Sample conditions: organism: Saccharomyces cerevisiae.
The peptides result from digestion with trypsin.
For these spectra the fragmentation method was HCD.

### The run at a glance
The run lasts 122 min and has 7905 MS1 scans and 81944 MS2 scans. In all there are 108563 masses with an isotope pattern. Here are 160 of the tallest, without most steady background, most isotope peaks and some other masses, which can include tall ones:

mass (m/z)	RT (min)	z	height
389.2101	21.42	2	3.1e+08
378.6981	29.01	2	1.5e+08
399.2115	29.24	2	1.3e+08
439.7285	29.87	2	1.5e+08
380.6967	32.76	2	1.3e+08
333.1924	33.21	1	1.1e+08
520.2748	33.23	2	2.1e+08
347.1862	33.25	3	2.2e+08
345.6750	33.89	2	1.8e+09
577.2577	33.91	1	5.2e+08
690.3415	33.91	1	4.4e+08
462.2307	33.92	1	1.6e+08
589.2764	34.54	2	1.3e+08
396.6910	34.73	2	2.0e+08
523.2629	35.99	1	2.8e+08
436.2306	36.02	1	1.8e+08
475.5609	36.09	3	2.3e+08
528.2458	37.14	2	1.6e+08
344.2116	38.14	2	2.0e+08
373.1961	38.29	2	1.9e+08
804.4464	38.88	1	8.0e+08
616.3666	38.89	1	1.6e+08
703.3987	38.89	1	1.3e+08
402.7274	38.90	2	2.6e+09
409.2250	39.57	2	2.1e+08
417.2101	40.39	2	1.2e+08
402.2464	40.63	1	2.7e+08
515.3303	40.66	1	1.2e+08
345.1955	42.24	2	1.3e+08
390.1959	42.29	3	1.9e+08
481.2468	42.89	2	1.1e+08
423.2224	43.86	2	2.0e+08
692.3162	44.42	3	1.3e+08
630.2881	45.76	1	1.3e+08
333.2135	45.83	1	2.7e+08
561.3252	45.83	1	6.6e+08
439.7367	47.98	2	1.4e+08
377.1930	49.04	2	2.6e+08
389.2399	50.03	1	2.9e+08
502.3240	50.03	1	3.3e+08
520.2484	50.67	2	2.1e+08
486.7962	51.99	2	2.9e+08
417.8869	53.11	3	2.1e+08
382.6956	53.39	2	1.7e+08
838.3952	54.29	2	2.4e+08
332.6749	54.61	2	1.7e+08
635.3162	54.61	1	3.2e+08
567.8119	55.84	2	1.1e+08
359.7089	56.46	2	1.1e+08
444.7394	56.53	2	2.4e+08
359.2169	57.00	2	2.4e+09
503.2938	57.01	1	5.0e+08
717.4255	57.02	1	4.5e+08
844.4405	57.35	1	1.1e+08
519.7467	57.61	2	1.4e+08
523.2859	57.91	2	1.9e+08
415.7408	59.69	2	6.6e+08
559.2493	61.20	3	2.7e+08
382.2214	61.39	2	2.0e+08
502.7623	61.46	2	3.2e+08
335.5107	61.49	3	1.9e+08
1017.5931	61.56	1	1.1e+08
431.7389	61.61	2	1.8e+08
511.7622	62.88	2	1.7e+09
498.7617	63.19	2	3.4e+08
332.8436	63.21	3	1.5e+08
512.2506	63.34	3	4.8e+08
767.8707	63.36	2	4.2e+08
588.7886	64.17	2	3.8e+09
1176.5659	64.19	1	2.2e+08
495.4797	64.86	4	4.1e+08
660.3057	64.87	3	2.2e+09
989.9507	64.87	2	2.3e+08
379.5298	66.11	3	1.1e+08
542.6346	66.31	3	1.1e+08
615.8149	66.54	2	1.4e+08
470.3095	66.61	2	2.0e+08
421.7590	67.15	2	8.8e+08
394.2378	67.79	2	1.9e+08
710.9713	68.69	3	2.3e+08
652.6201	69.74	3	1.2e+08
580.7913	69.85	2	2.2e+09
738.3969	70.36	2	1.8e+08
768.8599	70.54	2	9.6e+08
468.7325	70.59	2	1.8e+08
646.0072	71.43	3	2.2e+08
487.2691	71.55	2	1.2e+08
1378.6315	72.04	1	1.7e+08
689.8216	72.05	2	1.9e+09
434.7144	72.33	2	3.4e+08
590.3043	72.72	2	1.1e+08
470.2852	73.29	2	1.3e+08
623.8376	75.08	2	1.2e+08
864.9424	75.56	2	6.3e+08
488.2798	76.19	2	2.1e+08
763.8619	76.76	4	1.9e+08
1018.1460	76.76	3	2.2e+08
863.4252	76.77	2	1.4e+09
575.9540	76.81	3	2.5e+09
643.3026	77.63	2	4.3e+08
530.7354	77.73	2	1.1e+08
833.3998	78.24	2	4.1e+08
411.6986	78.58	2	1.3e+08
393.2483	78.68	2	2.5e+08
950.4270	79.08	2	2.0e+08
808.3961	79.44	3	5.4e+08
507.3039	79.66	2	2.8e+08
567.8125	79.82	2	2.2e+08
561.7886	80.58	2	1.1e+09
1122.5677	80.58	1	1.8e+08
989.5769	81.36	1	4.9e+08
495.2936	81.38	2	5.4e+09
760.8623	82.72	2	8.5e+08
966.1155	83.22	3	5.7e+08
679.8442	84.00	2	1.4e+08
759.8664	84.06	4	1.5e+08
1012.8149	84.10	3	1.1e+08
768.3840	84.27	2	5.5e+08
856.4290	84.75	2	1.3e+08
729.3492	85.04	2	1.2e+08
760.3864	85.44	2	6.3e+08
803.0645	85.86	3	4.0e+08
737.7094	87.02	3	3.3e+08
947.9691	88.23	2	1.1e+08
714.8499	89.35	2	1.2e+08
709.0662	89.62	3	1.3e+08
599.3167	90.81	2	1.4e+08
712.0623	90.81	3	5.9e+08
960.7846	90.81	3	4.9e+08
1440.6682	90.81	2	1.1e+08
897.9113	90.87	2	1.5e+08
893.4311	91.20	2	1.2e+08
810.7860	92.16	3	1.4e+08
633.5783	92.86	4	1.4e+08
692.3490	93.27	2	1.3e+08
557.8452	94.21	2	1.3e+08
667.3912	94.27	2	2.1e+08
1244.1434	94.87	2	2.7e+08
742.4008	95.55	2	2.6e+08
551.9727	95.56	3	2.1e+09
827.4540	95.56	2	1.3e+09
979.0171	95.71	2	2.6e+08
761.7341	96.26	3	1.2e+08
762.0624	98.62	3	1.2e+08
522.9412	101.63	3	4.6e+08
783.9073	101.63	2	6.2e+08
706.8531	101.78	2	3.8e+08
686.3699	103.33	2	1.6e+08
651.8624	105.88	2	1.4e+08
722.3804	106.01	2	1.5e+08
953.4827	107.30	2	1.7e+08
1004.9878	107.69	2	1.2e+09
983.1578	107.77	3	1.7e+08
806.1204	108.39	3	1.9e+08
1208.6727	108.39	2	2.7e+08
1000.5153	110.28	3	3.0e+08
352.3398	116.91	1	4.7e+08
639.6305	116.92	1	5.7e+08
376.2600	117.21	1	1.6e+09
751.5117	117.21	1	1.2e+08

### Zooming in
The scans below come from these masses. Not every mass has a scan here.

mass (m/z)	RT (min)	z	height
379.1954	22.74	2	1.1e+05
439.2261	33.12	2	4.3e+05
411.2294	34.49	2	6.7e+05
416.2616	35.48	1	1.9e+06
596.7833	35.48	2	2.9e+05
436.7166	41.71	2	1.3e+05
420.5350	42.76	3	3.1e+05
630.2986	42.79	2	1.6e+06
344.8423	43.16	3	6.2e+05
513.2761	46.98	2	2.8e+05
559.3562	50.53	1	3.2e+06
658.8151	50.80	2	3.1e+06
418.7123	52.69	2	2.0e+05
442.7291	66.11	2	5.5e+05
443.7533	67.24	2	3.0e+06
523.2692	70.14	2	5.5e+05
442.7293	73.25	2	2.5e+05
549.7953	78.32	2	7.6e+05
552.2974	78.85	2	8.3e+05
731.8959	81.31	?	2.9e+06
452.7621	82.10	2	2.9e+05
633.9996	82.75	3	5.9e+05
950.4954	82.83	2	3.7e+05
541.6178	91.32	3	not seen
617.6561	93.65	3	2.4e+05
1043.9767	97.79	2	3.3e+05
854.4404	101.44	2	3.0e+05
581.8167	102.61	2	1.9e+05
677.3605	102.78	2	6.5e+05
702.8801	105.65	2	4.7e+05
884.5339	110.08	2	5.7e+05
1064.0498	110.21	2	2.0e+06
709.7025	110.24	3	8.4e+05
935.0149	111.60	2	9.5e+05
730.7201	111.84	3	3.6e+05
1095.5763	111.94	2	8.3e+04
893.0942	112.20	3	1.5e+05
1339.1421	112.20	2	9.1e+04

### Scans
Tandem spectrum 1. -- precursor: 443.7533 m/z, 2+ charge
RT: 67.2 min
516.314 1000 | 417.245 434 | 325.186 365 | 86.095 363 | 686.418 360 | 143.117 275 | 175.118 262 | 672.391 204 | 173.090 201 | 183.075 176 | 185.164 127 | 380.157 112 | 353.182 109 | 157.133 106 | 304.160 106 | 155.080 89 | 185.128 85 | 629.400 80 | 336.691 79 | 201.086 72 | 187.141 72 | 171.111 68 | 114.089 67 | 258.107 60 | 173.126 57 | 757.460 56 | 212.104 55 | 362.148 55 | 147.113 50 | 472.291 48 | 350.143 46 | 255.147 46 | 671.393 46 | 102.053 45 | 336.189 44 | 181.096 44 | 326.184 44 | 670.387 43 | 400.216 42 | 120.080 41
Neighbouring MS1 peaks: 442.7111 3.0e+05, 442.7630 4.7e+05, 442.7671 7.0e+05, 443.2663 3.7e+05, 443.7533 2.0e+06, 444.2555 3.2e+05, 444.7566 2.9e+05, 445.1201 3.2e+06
Assignment: EAGIVLER (very high)
Matched peaks:
  86.095 imm(L/I)
  102.053 a1
  143.117 int(GI-CO)
  171.111 int(GI)
  173.090 a2
  175.118 y1
  183.075 b2-H2O
  201.086 b2
  258.107 b3
  304.160 y2
  353.182 b4-H2O
  400.216 y3-NH3
  417.245 y3
  516.314 y4
  629.400 y5
  686.418 y6
  757.460 y7

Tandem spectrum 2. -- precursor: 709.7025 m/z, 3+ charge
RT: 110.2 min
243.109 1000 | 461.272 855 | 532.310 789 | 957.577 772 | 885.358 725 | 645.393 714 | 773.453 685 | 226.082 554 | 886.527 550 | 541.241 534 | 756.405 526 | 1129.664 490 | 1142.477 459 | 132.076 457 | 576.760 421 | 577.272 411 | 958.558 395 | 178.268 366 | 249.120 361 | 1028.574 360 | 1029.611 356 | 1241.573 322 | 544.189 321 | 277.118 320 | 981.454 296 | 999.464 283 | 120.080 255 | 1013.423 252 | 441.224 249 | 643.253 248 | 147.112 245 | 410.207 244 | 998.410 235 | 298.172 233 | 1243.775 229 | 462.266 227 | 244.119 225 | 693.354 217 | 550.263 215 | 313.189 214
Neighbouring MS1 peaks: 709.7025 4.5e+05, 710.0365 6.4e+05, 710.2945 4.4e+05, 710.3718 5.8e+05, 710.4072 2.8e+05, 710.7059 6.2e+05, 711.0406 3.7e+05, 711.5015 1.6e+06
Assignment: NQPESDDVLTAALQLASNLK (very high)
Matched peaks:
  147.112 y1
  226.082 b2-NH3
  243.109 b2
  313.189 int(ALQ)
  461.272 y4
  532.310 y5
  544.189 int(PESDD)
  643.253 int(PESDDV)
  645.393 y6
  773.453 y7
  885.358 b8
  886.527 y8
  957.577 y9
  1129.664 y11
  1241.573 b12

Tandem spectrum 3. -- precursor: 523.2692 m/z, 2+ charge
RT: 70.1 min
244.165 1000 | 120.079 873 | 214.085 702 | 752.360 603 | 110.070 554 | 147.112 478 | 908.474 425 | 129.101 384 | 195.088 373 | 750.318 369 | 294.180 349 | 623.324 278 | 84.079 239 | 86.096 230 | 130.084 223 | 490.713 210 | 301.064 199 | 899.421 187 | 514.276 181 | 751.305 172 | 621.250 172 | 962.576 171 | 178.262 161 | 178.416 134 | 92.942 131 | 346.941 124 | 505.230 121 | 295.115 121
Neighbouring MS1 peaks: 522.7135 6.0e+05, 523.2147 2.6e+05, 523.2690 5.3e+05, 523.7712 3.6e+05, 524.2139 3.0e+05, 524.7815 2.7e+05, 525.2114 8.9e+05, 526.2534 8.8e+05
Assignment: HGVTLDEFK (very high)
Matched peaks:
  86.096 imm(L/I)
  110.070 imm(H)
  120.079 imm(F)
  129.101 y1-H2O
  130.084 y1-NH3
  147.112 y1
  195.088 b2
  294.180 y2
  505.230 int(LDEF)
  623.324 b6
  752.360 b7
  899.421 b8
  908.474 y8

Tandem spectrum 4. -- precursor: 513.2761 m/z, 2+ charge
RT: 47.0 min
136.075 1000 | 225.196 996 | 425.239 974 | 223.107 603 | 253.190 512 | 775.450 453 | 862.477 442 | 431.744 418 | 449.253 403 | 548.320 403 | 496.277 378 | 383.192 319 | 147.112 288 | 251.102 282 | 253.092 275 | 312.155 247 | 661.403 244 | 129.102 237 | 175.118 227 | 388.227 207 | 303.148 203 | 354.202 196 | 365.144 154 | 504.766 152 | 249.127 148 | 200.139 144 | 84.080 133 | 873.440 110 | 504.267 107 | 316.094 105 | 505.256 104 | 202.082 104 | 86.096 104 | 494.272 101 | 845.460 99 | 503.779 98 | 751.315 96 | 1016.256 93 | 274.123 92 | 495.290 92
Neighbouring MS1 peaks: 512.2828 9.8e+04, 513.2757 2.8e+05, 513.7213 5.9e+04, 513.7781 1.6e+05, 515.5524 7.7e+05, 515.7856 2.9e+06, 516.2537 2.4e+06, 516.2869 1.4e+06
Assignment: YSNLVC[+71.0371]KK (high)
Matched peaks:
  84.080 imm(K-NH3)
  86.096 imm(L/I)
  129.102 y1-H2O
  136.075 imm(Y)
  147.112 y1
  202.082 int(SN)
  223.107 a2
  251.102 b2
  274.123 int(VC[+71.0371])
  303.148 int(C[+71.0371]K)
  365.144 b3
  388.227 y6^2
  431.744 y7^2
  449.253 y3
  504.267 precursor-H2O^2
  504.766 precursor-NH3^2
  548.320 y4
  661.403 y5
  775.450 y6
  845.460 y7-NH3
  862.477 y7

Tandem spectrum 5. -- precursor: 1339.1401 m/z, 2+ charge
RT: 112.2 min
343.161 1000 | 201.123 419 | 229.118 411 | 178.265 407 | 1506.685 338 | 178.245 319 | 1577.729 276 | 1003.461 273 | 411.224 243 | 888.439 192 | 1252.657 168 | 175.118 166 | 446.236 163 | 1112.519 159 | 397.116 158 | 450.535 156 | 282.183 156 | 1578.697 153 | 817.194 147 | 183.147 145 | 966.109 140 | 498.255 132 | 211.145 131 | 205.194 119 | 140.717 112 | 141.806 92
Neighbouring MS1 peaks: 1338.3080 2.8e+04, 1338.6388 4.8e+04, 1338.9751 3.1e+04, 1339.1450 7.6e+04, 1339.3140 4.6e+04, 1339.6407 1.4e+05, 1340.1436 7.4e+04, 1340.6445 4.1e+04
Assignment: DINIPIAESFAC[+71.0371]ETVDEALEAAER (high)
Matched peaks:
  175.118 y1
  183.147 int(IP-CO)
  201.123 a2
  211.145 int(IP)
  229.118 b2
  282.183 int(PIA)
  343.161 b3
  411.224 int(PIAE)
  446.236 y4
  498.255 int(PIAES)
  888.439 y8
  1003.461 y9
  1506.685 y13
  1577.729 y14

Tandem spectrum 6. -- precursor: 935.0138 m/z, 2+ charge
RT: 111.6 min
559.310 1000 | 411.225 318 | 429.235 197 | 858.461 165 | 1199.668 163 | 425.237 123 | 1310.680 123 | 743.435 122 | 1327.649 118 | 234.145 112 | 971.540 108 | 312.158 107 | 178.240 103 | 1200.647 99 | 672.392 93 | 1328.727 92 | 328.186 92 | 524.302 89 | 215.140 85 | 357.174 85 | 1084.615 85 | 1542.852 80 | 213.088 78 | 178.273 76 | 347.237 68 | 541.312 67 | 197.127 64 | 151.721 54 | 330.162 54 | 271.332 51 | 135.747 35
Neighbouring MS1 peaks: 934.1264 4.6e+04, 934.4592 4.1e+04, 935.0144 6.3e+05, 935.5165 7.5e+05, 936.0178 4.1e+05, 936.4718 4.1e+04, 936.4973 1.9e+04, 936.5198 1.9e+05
Assignment: VDLTIQDLLDAIPDISK (very high)
Matched peaks:
  197.127 int(LT-H2O)
  213.088 int(PD)
  215.140 int(LT)
  234.145 y2
  328.186 b3
  411.225 b4-H2O
  429.235 b4
  524.302 b5-H2O
  559.310 y5
  672.392 y6
  743.435 y7
  858.461 y8
  971.540 y9
  1084.615 y10
  1199.668 y11
  1310.680 y12-NH3

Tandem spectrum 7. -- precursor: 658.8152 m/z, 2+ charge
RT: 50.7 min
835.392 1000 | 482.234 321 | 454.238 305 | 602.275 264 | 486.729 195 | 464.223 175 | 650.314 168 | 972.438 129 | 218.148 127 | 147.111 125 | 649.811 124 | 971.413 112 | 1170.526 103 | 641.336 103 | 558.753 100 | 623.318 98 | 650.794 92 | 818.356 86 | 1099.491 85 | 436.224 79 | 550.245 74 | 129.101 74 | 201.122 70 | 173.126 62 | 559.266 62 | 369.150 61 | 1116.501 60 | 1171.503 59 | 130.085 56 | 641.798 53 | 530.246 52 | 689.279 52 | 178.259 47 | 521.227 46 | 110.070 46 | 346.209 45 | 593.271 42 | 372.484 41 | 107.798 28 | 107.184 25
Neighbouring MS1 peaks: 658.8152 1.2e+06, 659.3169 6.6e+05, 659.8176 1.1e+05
Assignment: LSGSHPDYNQAK (very high)
Matched peaks:
  110.070 imm(H)
  129.101 y1-H2O
  130.085 y1-NH3
  147.111 y1
  173.126 a2
  201.122 b2
  218.148 y2
  346.209 y3
  369.150 int(SGSH)
  454.238 a5
  464.223 b5-H2O
  482.234 b5
  486.729 y8^2
  530.246 y9^2
  550.245 b10^2
  558.753 y10^2
  593.271 y11-H2O^2
  602.275 y11^2
  623.318 y5
  649.811 precursor-H2O^2
  650.314 precursor-NH3^2
  818.356 y7-NH3
  835.392 y7
  971.413 b9
  972.438 y8
  1099.491 b10
  1116.501 y10
  1170.526 b11

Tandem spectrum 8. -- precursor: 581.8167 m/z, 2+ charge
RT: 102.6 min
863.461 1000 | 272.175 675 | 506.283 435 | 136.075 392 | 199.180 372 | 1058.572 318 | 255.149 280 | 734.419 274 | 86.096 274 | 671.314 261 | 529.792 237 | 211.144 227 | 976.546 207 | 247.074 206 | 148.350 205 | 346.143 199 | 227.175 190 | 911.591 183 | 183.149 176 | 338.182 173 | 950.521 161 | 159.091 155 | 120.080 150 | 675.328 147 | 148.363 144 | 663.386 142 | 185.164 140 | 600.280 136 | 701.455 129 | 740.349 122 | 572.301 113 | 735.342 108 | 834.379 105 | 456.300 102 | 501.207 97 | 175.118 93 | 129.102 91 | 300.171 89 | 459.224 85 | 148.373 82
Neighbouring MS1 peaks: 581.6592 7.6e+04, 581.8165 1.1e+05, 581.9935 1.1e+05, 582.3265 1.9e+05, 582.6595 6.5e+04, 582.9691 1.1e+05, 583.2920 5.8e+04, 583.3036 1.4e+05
Assignment: WIEAFEVIR (very high)
Matched peaks:
  86.096 imm(L/I)
  120.080 imm(F)
  159.091 imm(W)
  175.118 y1
  272.175 a2
  300.171 b2
  663.386 y5
  734.419 y6
  863.461 y7
  976.546 y8

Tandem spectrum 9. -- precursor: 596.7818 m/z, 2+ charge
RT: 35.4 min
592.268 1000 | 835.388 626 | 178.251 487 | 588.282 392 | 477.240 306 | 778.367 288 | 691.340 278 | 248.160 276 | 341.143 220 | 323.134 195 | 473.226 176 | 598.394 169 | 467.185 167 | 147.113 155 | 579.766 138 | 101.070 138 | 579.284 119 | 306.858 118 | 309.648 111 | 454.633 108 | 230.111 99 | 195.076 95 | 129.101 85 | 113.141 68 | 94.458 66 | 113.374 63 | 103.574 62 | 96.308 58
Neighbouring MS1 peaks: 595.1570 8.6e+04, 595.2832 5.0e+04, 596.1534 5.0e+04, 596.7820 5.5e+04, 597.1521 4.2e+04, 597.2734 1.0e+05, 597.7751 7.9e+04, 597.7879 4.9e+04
Assignment: QTQGSVN[Deamidated]GSASR (very high)
Matched peaks:
  101.070 a1
  230.111 b2
  341.143 b3-NH3
  473.226 y10-H2O^2
  477.240 y5
  592.268 y6
  691.340 y7
  778.367 y8
  835.388 y9

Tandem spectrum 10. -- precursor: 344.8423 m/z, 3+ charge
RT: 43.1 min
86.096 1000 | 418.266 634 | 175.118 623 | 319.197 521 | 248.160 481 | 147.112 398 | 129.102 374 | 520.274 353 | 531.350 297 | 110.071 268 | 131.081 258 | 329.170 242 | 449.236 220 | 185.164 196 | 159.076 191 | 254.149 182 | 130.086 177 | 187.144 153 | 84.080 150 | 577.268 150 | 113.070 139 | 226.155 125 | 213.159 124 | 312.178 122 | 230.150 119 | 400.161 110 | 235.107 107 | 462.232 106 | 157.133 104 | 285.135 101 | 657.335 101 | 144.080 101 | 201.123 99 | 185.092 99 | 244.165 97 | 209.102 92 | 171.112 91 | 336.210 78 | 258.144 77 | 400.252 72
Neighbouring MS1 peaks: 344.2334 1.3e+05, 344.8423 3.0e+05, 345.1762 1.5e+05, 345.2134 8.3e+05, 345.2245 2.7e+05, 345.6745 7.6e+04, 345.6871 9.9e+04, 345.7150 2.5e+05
Assignment: LDFHAHHR (very high)
Matched peaks:
  86.096 imm(L/I)
  110.071 imm(H)
  175.118 y1
  201.123 a2
  312.178 y2
  329.170 y5^2
  400.161 int(DFH)
  449.236 y3
  520.274 y4
  657.335 y5

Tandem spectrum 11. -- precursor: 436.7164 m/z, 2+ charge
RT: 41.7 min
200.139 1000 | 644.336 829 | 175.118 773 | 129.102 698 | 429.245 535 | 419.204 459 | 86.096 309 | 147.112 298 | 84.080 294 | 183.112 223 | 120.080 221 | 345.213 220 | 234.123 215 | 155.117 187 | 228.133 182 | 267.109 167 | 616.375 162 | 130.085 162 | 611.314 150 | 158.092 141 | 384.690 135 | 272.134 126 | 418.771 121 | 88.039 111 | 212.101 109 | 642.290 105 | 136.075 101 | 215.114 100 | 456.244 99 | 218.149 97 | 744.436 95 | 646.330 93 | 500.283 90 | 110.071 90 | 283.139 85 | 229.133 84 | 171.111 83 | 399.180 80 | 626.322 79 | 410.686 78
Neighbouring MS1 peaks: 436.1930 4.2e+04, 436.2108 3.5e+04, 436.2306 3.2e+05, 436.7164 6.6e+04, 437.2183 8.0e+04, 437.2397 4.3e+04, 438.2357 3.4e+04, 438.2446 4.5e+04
Assignment: NFHEPTK (high)
Matched peaks:
  84.080 imm(K-NH3)
  110.071 imm(H)
  120.080 imm(F)
  129.102 y1-H2O
  130.085 y1-NH3
  147.112 y1
  234.123 a2
  345.213 y3
  399.180 b3
  456.244 y4-H2O
  611.314 y5

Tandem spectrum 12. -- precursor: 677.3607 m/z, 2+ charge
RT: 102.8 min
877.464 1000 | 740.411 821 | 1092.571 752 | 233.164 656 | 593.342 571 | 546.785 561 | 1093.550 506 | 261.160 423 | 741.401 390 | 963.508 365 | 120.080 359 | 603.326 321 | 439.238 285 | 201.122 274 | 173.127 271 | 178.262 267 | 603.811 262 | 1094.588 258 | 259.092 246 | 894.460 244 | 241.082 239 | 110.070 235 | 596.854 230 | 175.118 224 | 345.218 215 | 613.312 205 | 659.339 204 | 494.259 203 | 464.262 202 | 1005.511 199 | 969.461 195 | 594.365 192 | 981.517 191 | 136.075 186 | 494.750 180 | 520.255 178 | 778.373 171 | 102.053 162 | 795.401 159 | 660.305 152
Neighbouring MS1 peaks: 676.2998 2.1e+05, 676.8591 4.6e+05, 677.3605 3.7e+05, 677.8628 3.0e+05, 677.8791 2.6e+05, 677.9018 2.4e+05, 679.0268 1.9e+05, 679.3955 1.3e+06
Assignment: no confident match

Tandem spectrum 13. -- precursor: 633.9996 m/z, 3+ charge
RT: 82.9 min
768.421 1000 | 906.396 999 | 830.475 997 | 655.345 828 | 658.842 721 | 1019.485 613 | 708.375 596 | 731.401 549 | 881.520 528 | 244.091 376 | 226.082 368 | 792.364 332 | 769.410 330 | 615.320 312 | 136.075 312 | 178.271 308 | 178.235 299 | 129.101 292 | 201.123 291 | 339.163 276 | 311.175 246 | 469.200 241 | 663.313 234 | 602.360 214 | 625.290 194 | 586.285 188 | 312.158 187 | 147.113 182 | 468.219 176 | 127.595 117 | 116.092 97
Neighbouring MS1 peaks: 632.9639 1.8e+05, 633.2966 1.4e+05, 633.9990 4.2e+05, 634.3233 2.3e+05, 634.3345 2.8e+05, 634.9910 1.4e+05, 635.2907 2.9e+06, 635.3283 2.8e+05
Assignment: DLKPSNILINENC[+71.0371]DLK (high)
Matched peaks:
  129.101 y1-H2O
  147.113 y1
  201.123 a2
  226.082 int(NE-H2O)
  244.091 int(NE)
  655.345 b6
  663.313 y5
  768.421 b7
  792.364 y6
  881.520 b8
  906.396 y7
  1019.485 y8

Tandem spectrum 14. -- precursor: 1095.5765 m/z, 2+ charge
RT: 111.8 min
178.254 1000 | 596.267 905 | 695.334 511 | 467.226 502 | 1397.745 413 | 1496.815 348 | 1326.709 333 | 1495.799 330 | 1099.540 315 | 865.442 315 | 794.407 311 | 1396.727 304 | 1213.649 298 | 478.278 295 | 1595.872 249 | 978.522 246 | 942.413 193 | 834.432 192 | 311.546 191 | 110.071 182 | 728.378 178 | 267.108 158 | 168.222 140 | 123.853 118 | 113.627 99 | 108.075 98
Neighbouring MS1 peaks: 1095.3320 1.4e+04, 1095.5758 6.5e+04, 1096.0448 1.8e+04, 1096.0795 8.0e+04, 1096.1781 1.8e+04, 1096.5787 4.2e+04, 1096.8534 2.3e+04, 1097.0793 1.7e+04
Assignment: [Acetyl]-SSIHEVVALIEELYSPHPK (very high)
Matched peaks:
  110.071 imm(H)
  267.108 int(HE)
  467.226 b4
  478.278 y4
  596.267 b5
  695.334 b6
  728.378 y6
  794.407 b7
  865.442 b8
  978.522 b9
  1099.540 y9
  1396.727 y12
  1495.799 y13

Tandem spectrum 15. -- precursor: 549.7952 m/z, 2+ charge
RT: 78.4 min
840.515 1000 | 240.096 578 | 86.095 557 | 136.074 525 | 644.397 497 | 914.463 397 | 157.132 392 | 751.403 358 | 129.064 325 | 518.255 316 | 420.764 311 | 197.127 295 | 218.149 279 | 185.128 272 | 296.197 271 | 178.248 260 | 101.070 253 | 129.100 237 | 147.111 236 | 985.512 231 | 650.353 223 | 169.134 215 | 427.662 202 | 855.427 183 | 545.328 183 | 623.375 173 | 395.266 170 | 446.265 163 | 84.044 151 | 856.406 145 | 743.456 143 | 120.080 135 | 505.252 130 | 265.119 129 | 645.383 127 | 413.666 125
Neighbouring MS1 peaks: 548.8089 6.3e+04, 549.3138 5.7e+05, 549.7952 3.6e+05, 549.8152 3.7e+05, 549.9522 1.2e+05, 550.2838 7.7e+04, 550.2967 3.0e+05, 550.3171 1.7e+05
Assignment: LAYTFEVQK (very high)
Matched peaks:
  84.044 imm(E-H2O)
  86.095 imm(L/I)
  101.070 imm(Q)
  120.080 imm(F)
  136.074 imm(Y)
  147.111 y1
  157.132 a2
  185.128 b2
  650.353 y5
  751.403 y6
  914.463 y7
  985.512 y8

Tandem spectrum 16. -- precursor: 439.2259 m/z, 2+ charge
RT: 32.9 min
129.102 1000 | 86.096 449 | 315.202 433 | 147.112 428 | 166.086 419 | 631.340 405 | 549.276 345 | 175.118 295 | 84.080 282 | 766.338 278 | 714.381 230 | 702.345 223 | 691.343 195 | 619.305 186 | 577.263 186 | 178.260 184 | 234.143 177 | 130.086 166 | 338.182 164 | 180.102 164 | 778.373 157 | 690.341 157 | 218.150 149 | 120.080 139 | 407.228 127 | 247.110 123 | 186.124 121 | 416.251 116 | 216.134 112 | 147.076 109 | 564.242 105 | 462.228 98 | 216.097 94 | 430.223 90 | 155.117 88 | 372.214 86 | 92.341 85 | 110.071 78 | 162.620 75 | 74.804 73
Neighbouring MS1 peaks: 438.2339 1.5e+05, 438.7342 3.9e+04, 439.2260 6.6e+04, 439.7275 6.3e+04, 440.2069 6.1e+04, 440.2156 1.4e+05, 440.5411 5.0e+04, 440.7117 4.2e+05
Assignment: VM[Oxidation]TNTPAK (very high)
Matched peaks:
  84.080 imm(K-NH3)
  129.102 y1-H2O
  130.086 y1-NH3
  147.112 y1
  218.150 y2
  247.110 b2
  315.202 y3
  407.228 precursor-CH4SO^2
  416.251 y4
  430.223 precursor-H2O^2
  631.340 y6
  714.381 y7-CH4SO
  778.373 y7

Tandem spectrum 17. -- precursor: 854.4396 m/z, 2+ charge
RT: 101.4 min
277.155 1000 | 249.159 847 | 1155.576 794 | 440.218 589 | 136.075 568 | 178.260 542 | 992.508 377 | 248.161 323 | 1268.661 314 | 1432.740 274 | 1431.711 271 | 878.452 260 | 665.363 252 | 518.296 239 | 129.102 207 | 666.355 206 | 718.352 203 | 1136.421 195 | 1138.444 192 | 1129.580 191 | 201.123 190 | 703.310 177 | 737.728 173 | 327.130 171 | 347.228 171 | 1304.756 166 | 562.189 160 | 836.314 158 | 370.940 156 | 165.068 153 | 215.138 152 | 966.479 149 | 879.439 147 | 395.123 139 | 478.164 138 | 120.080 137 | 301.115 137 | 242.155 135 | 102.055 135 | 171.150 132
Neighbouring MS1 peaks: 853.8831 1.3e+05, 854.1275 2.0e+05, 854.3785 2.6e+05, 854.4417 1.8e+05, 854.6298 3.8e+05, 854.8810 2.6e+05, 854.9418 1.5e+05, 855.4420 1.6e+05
Assignment: IYYIYNNVFGNSLK (very high)
Matched peaks:
  120.080 imm(F)
  129.102 y1-H2O
  136.075 imm(Y)
  201.123 int(SL)
  249.159 a2
  277.155 b2
  347.228 y3
  440.218 b3
  518.296 y5
  665.363 y6
  992.508 y9
  1155.576 y10
  1268.661 y11
  1431.711 y12

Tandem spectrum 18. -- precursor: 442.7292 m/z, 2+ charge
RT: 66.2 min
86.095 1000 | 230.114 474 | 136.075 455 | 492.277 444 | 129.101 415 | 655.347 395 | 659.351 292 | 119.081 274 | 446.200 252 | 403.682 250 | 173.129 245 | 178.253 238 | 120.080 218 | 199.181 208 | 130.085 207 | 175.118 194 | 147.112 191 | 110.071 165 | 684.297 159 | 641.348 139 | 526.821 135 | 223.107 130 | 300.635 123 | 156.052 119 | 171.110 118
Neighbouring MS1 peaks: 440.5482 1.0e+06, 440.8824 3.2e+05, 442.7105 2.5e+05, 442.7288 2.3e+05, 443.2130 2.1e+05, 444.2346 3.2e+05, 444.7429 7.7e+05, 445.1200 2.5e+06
Assignment: TQYPTFK (high)
Matched peaks:
  120.080 imm(F)
  129.101 y1-H2O
  130.085 y1-NH3
  136.075 imm(Y)
  147.112 y1
  230.114 b2
  492.277 y4
  655.347 y5

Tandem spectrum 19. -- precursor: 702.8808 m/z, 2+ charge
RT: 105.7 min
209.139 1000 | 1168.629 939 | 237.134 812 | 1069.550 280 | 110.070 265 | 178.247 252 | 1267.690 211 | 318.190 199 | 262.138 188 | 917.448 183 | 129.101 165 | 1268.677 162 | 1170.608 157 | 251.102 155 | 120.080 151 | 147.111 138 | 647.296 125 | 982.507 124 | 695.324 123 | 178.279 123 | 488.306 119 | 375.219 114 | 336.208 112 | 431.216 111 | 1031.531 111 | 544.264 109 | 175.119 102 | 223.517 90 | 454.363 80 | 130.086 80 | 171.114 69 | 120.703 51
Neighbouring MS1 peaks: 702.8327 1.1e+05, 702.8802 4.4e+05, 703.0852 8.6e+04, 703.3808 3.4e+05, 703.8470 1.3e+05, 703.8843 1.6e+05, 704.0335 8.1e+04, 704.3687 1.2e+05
Assignment: HVVSFFAELLDK (very high)
Matched peaks:
  110.070 imm(H)
  120.080 imm(F)
  129.101 y1-H2O
  130.086 y1-NH3
  147.111 y1
  209.139 a2
  237.134 b2
  262.138 y2
  318.190 b3-H2O
  375.219 y3
  488.306 y4
  917.448 b8
  1069.550 y9
  1168.629 y10
  1267.690 y11

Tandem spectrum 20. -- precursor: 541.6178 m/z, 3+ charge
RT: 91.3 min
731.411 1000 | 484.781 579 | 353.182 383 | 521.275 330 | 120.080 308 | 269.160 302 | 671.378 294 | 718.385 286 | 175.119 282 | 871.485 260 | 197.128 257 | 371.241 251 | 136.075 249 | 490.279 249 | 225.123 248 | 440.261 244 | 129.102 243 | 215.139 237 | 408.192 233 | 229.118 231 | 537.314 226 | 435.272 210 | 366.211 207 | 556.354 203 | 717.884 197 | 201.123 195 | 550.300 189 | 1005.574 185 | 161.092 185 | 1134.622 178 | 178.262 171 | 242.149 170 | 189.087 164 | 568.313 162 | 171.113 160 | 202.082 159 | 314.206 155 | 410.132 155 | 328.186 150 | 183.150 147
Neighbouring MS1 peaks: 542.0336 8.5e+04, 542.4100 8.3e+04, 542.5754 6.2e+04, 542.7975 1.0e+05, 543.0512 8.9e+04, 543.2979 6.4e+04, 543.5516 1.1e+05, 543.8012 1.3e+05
Assignment: STSNVEIDVKDFIR (high)
Matched peaks:
  120.080 imm(F)
  161.092 a2
  175.119 y1
  189.087 b2
  435.272 y3
  550.300 y4
  717.884 y12^2
  718.385 y12^2 M+1
  1005.574 y8
  1134.622 y9

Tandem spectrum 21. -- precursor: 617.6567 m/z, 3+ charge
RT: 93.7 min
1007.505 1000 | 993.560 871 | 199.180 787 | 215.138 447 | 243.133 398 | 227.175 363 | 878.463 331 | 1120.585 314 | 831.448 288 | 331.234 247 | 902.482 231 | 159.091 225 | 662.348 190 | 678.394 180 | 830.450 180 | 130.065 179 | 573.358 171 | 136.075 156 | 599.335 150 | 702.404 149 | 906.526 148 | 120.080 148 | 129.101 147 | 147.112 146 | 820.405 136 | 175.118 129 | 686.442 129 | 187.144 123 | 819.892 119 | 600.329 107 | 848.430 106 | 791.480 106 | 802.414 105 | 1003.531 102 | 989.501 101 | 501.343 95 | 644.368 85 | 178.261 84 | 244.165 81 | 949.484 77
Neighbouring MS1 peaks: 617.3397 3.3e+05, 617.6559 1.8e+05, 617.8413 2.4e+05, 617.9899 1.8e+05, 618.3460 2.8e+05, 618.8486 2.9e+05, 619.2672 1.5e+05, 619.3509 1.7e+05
Assignment: KVEASFWTAEEIELAK (very high)
Matched peaks:
  120.080 imm(F)
  129.101 y1-H2O
  147.112 y1
  159.091 imm(W)
  331.234 y3
  573.358 y5
  662.348 b6
  702.404 y6
  831.448 y7
  848.430 b7
  902.482 y8
  949.484 b8
  1003.531 y9

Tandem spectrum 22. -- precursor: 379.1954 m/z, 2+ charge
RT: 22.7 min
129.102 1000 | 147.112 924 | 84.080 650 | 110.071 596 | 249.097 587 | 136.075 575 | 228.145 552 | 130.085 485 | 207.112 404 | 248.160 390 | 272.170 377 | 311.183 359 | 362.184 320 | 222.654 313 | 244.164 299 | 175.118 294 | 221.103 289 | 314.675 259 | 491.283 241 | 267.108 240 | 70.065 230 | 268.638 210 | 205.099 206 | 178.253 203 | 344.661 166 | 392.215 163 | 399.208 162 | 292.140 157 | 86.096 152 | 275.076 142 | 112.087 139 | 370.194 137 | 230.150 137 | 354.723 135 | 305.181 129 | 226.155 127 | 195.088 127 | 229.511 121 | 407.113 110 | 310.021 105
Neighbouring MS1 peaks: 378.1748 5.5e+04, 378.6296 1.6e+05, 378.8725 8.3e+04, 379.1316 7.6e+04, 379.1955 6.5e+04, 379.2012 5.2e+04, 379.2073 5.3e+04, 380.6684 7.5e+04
Assignment: EHVSGTK (very high)
Matched peaks:
  84.080 imm(K-NH3)
  110.071 imm(H)
  129.102 y1-H2O
  130.085 y1-NH3
  147.112 y1
  230.150 y2-H2O
  248.160 y2
  249.097 b2-H2O
  267.108 b2
  305.181 y3
  314.675 y6^2
  370.194 precursor-H2O^2
  392.215 y4
  491.283 y5

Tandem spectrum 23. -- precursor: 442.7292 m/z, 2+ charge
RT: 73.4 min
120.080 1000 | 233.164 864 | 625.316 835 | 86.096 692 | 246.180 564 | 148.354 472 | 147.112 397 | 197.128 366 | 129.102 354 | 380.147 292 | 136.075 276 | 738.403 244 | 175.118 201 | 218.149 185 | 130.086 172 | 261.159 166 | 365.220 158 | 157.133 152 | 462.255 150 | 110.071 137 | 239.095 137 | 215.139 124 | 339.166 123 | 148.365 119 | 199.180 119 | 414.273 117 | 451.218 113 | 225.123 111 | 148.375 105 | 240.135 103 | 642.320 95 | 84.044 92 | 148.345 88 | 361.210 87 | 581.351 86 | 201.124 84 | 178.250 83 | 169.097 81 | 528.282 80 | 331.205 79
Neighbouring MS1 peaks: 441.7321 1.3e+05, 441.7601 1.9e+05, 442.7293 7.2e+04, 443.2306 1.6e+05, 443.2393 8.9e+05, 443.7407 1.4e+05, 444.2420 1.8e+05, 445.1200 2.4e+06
Assignment: ELNYFAK (high)
Matched peaks:
  84.044 imm(E-H2O)
  86.096 imm(L/I)
  120.080 imm(F)
  129.102 y1-H2O
  130.086 y1-NH3
  136.075 imm(Y)
  147.112 y1
  201.124 y2-NH3
  215.139 a2
  218.149 y2
  225.123 b2-H2O
  339.166 b3-H2O
  365.220 y3
  528.282 y4
  642.320 y5

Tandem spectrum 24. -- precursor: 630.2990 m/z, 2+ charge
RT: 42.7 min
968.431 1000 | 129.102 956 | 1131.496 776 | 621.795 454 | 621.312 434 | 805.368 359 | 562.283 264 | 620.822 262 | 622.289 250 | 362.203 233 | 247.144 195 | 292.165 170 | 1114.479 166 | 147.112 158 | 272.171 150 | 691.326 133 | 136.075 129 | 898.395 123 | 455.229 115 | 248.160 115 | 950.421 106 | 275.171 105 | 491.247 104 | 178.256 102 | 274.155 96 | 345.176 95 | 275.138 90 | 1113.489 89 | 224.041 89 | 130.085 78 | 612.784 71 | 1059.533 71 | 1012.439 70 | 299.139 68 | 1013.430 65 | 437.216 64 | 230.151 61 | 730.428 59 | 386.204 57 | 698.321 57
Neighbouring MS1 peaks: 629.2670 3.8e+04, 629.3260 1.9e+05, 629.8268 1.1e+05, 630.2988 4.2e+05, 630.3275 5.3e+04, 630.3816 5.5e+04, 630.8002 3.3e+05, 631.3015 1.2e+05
Assignment: KYYNEAENTK (very high)
Matched peaks:
  129.102 y1-H2O
  130.085 y1-NH3
  136.075 imm(Y)
  147.112 y1
  230.151 y2-H2O
  248.160 y2
  274.155 b2-H2O
  275.138 b2-NH3
  292.165 b2
  345.176 y3-NH3
  362.203 y3
  437.216 b3-H2O
  455.229 b3
  491.247 y4
  562.283 y5
  691.326 y6
  805.368 y7
  898.395 b7
  950.421 y8-H2O
  968.431 y8
  1012.439 b8
  1113.489 b9
  1131.496 y9

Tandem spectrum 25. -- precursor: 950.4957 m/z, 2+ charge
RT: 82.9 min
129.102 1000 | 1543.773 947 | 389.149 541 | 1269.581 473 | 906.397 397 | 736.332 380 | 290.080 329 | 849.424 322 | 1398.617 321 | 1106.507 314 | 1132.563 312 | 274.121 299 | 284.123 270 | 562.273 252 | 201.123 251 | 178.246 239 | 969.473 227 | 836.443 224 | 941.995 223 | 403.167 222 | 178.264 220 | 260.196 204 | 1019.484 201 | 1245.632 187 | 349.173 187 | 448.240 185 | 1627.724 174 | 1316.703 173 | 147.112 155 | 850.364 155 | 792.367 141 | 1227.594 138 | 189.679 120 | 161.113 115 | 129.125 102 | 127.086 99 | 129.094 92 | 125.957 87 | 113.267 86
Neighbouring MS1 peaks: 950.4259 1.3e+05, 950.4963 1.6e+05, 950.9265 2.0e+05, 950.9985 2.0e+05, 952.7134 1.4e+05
Same neutral mass as scan 13, in a different charge state and at about the same time. The peaks in common include scan 13's y1, y6, y7 and y8.
Assignment: DLKPSNILINENC[+71.0371]DLK (high)
Matched peaks:
  129.102 y1-H2O
  147.112 y1
  201.123 a2
  260.196 y2
  792.367 y6
  836.443 y14^2
  906.397 y7
  941.995 precursor-NH3^2
  1019.484 y8
  1132.563 y9
  1245.632 y10
  1543.773 y13

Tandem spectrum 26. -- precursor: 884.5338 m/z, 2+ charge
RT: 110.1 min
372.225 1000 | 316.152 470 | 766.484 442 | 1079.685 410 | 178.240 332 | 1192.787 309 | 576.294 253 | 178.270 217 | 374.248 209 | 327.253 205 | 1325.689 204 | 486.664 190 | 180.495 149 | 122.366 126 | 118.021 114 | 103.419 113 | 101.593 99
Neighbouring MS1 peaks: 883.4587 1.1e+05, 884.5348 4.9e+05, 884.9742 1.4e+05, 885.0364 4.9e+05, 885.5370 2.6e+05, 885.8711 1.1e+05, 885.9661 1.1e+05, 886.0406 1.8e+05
Assignment: ISDLFISILPIAIPQK (high)
Matched peaks:
  316.152 b3
  372.225 y3
  374.248 int(LFI)
  766.484 y7
  1079.685 y10

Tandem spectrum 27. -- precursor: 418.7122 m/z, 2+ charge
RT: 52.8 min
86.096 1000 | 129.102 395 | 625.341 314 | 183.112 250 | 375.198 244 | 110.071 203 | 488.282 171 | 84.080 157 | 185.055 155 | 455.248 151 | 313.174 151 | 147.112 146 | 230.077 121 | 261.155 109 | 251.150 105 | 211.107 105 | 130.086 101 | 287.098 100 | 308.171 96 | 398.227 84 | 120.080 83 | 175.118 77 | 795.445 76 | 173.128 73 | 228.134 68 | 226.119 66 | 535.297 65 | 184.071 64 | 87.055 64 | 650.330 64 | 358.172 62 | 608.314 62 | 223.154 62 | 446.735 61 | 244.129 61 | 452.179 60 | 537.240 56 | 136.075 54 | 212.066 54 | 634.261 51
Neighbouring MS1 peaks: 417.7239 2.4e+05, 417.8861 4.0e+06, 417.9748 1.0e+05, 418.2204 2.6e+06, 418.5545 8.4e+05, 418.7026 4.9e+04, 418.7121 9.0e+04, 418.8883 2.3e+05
Assignment: SLVDC[+71.0371]TK (moderate)
Matched peaks:
  84.080 imm(K-NH3)
  86.096 imm(L/I)
  129.102 y1-H2O
  130.086 y1-NH3
  147.112 y1
  173.128 a2
  183.112 b2-H2O
  375.198 y6^2
  537.240 y4

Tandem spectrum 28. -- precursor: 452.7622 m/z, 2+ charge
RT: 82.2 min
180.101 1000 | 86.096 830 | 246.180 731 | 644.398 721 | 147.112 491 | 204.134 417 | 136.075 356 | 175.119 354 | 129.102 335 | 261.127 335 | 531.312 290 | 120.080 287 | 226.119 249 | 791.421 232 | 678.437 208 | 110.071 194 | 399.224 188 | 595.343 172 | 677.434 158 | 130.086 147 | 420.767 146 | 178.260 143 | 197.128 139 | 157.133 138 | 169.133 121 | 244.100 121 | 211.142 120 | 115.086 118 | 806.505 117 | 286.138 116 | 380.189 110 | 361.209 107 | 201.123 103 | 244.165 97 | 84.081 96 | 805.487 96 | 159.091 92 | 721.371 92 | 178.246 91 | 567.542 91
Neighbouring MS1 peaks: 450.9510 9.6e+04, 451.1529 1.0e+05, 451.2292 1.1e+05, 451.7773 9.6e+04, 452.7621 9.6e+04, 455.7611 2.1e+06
Assignment: LM[Oxidation]LGLDVK (very high)
Matched peaks:
  84.081 imm(K-NH3)
  86.096 imm(L/I)
  129.102 y1-H2O
  130.086 y1-NH3
  147.112 y1
  197.128 b2-CH4SO
  246.180 y2
  261.127 b2
  286.138 int(GLD)
  361.209 y3
  399.224 int(LGLD)
  531.312 y5
  595.343 b6-CH4SO
  644.398 y6

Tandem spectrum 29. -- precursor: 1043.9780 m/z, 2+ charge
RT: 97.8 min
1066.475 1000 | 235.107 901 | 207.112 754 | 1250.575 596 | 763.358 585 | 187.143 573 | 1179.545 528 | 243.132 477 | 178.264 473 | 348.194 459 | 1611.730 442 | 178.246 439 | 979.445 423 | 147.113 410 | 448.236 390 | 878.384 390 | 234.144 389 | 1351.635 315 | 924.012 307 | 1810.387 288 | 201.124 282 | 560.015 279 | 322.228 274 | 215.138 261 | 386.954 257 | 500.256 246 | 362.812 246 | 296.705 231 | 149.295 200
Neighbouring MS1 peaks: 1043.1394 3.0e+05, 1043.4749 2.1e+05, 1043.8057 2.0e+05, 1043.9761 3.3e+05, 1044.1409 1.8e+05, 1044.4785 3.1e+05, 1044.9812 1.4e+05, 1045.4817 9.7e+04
Assignment: SFIESN[Deamidated]GTALSTDWEDVSK (high)
Matched peaks:
  147.113 y1
  201.124 int(LS)
  207.112 a2
  215.138 int(IE-CO)
  234.144 y2
  235.107 b2
  243.132 int(IE)
  348.194 b3
  448.236 y4
  763.358 y6
  878.384 y7
  979.445 y8
  1066.475 y9
  1179.545 y10
  1250.575 y11
  1351.635 y12

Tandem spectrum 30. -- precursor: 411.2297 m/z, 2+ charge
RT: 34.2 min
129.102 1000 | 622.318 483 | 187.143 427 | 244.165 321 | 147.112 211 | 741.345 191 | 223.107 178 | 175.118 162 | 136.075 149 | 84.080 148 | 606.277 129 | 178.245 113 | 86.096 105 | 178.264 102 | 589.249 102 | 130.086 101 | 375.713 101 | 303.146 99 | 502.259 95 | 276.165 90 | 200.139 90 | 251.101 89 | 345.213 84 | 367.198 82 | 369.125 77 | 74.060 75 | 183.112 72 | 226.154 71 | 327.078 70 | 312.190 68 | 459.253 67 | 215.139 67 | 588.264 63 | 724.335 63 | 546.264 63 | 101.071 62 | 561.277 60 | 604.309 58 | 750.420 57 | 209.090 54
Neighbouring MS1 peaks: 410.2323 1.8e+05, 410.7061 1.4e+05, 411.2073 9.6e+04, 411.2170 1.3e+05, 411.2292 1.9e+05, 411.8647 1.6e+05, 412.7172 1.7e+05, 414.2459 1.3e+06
Assignment: AKYNTPK (very high)
Matched peaks:
  74.060 imm(T)
  84.080 imm(K-NH3)
  129.102 y1-H2O
  130.086 y1-NH3
  136.075 imm(Y)
  147.112 y1
  183.112 b2-NH3
  200.139 b2
  226.154 y2-H2O
  244.165 y2
  303.146 y5-NH3^2
  345.213 y3
  367.198 y6-NH3^2
  375.713 y6^2
  459.253 y4
  604.309 y5-H2O
  622.318 y5
  750.420 y6

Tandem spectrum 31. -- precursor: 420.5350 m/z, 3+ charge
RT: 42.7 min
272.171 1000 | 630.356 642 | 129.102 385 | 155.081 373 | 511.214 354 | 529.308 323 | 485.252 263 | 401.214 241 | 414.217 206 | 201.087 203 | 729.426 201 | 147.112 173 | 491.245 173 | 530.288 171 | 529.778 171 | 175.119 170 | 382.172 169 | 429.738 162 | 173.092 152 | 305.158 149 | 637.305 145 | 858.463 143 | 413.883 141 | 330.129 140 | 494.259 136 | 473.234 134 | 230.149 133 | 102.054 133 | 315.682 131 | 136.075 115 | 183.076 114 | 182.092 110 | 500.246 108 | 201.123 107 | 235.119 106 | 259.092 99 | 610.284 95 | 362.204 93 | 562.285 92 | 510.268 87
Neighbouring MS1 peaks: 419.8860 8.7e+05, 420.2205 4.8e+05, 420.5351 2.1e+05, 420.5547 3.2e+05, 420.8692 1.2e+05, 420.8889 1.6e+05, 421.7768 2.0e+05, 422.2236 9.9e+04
Same neutral mass as scan 24, in a different charge state and at about the same time. Recurring here: scan 24's y1, y3, y4 and y5.
Assignment: KYYNEAENTK (high)
Matched peaks:
  102.054 imm(E)
  129.102 y1-H2O
  136.075 imm(Y)
  147.112 y1
  173.092 y3-NH3^2
  230.149 y2-H2O
  362.204 y3
  473.234 y4-H2O
  491.245 y4
  562.285 y5

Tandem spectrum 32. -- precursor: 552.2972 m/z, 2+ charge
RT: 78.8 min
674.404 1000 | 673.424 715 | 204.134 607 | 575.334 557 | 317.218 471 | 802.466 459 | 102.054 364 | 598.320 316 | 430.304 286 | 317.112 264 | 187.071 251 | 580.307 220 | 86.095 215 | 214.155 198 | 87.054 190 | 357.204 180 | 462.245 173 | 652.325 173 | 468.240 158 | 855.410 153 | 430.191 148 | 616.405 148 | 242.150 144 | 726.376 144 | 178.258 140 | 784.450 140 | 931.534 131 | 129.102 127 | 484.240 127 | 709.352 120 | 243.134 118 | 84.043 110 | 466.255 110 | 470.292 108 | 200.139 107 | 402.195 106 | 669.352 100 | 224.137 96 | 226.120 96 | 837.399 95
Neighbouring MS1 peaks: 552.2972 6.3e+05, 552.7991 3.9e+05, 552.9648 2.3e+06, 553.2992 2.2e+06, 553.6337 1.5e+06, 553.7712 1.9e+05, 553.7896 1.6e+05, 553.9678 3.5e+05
Assignment: DSNIVILC[+71.0371]R (high)
Matched peaks:
  86.095 imm(L/I)
  87.054 imm(N)
  317.112 b3
  430.191 b4
  462.245 y3
  575.334 y4
  674.404 y5

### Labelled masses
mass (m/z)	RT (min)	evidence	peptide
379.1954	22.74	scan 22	EHVSGTK
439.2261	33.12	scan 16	VM[Oxidation]TNTPAK
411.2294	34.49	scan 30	AKYNTPK
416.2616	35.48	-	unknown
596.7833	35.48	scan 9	QTQGSVN[Deamidated]GSASR
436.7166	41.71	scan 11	NFHEPTK
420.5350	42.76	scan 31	KYYNEAENTK
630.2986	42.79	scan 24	KYYNEAENTK
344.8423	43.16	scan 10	LDFHAHHR
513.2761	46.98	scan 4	YSNLVC[+71.0371]KK
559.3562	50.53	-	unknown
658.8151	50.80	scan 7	LSGSHPDYNQAK
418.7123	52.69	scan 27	SLVDC[+71.0371]TK (uncertain)
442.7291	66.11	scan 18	TQYPTFK
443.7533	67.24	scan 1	EAGIVLER
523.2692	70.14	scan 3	HGVTLDEFK
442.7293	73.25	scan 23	ELNYFAK
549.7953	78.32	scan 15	LAYTFEVQK
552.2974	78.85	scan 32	DSNIVILC[+71.0371]R
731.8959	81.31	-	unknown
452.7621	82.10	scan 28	LM[Oxidation]LGLDVK
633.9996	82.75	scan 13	DLKPSNILINENC[+71.0371]DLK
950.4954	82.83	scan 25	DLKPSNILINENC[+71.0371]DLK
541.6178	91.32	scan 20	STSNVEIDVKDFIR
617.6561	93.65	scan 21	KVEASFWTAEEIELAK
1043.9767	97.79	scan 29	SFIESN[Deamidated]GTALSTDWEDVSK
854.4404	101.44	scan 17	IYYIYNNVFGNSLK
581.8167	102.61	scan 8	WIEAFEVIR
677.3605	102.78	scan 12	unknown
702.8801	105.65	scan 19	HVVSFFAELLDK
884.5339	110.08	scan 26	ISDLFISILPIAIPQK
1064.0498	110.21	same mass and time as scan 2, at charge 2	NQPESDDVLTAALQLASNLK
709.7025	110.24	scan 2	NQPESDDVLTAALQLASNLK
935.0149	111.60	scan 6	VDLTIQDLLDAIPDISK
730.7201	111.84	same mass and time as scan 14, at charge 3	[Acetyl]-SSIHEVVALIEELYSPHPK
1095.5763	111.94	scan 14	[Acetyl]-SSIHEVVALIEELYSPHPK
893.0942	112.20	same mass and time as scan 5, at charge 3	DINIPIAESFAC[+71.0371]ETVDEALEAAER
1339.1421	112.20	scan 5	DINIPIAESFAC[+71.0371]ETVDEALEAAER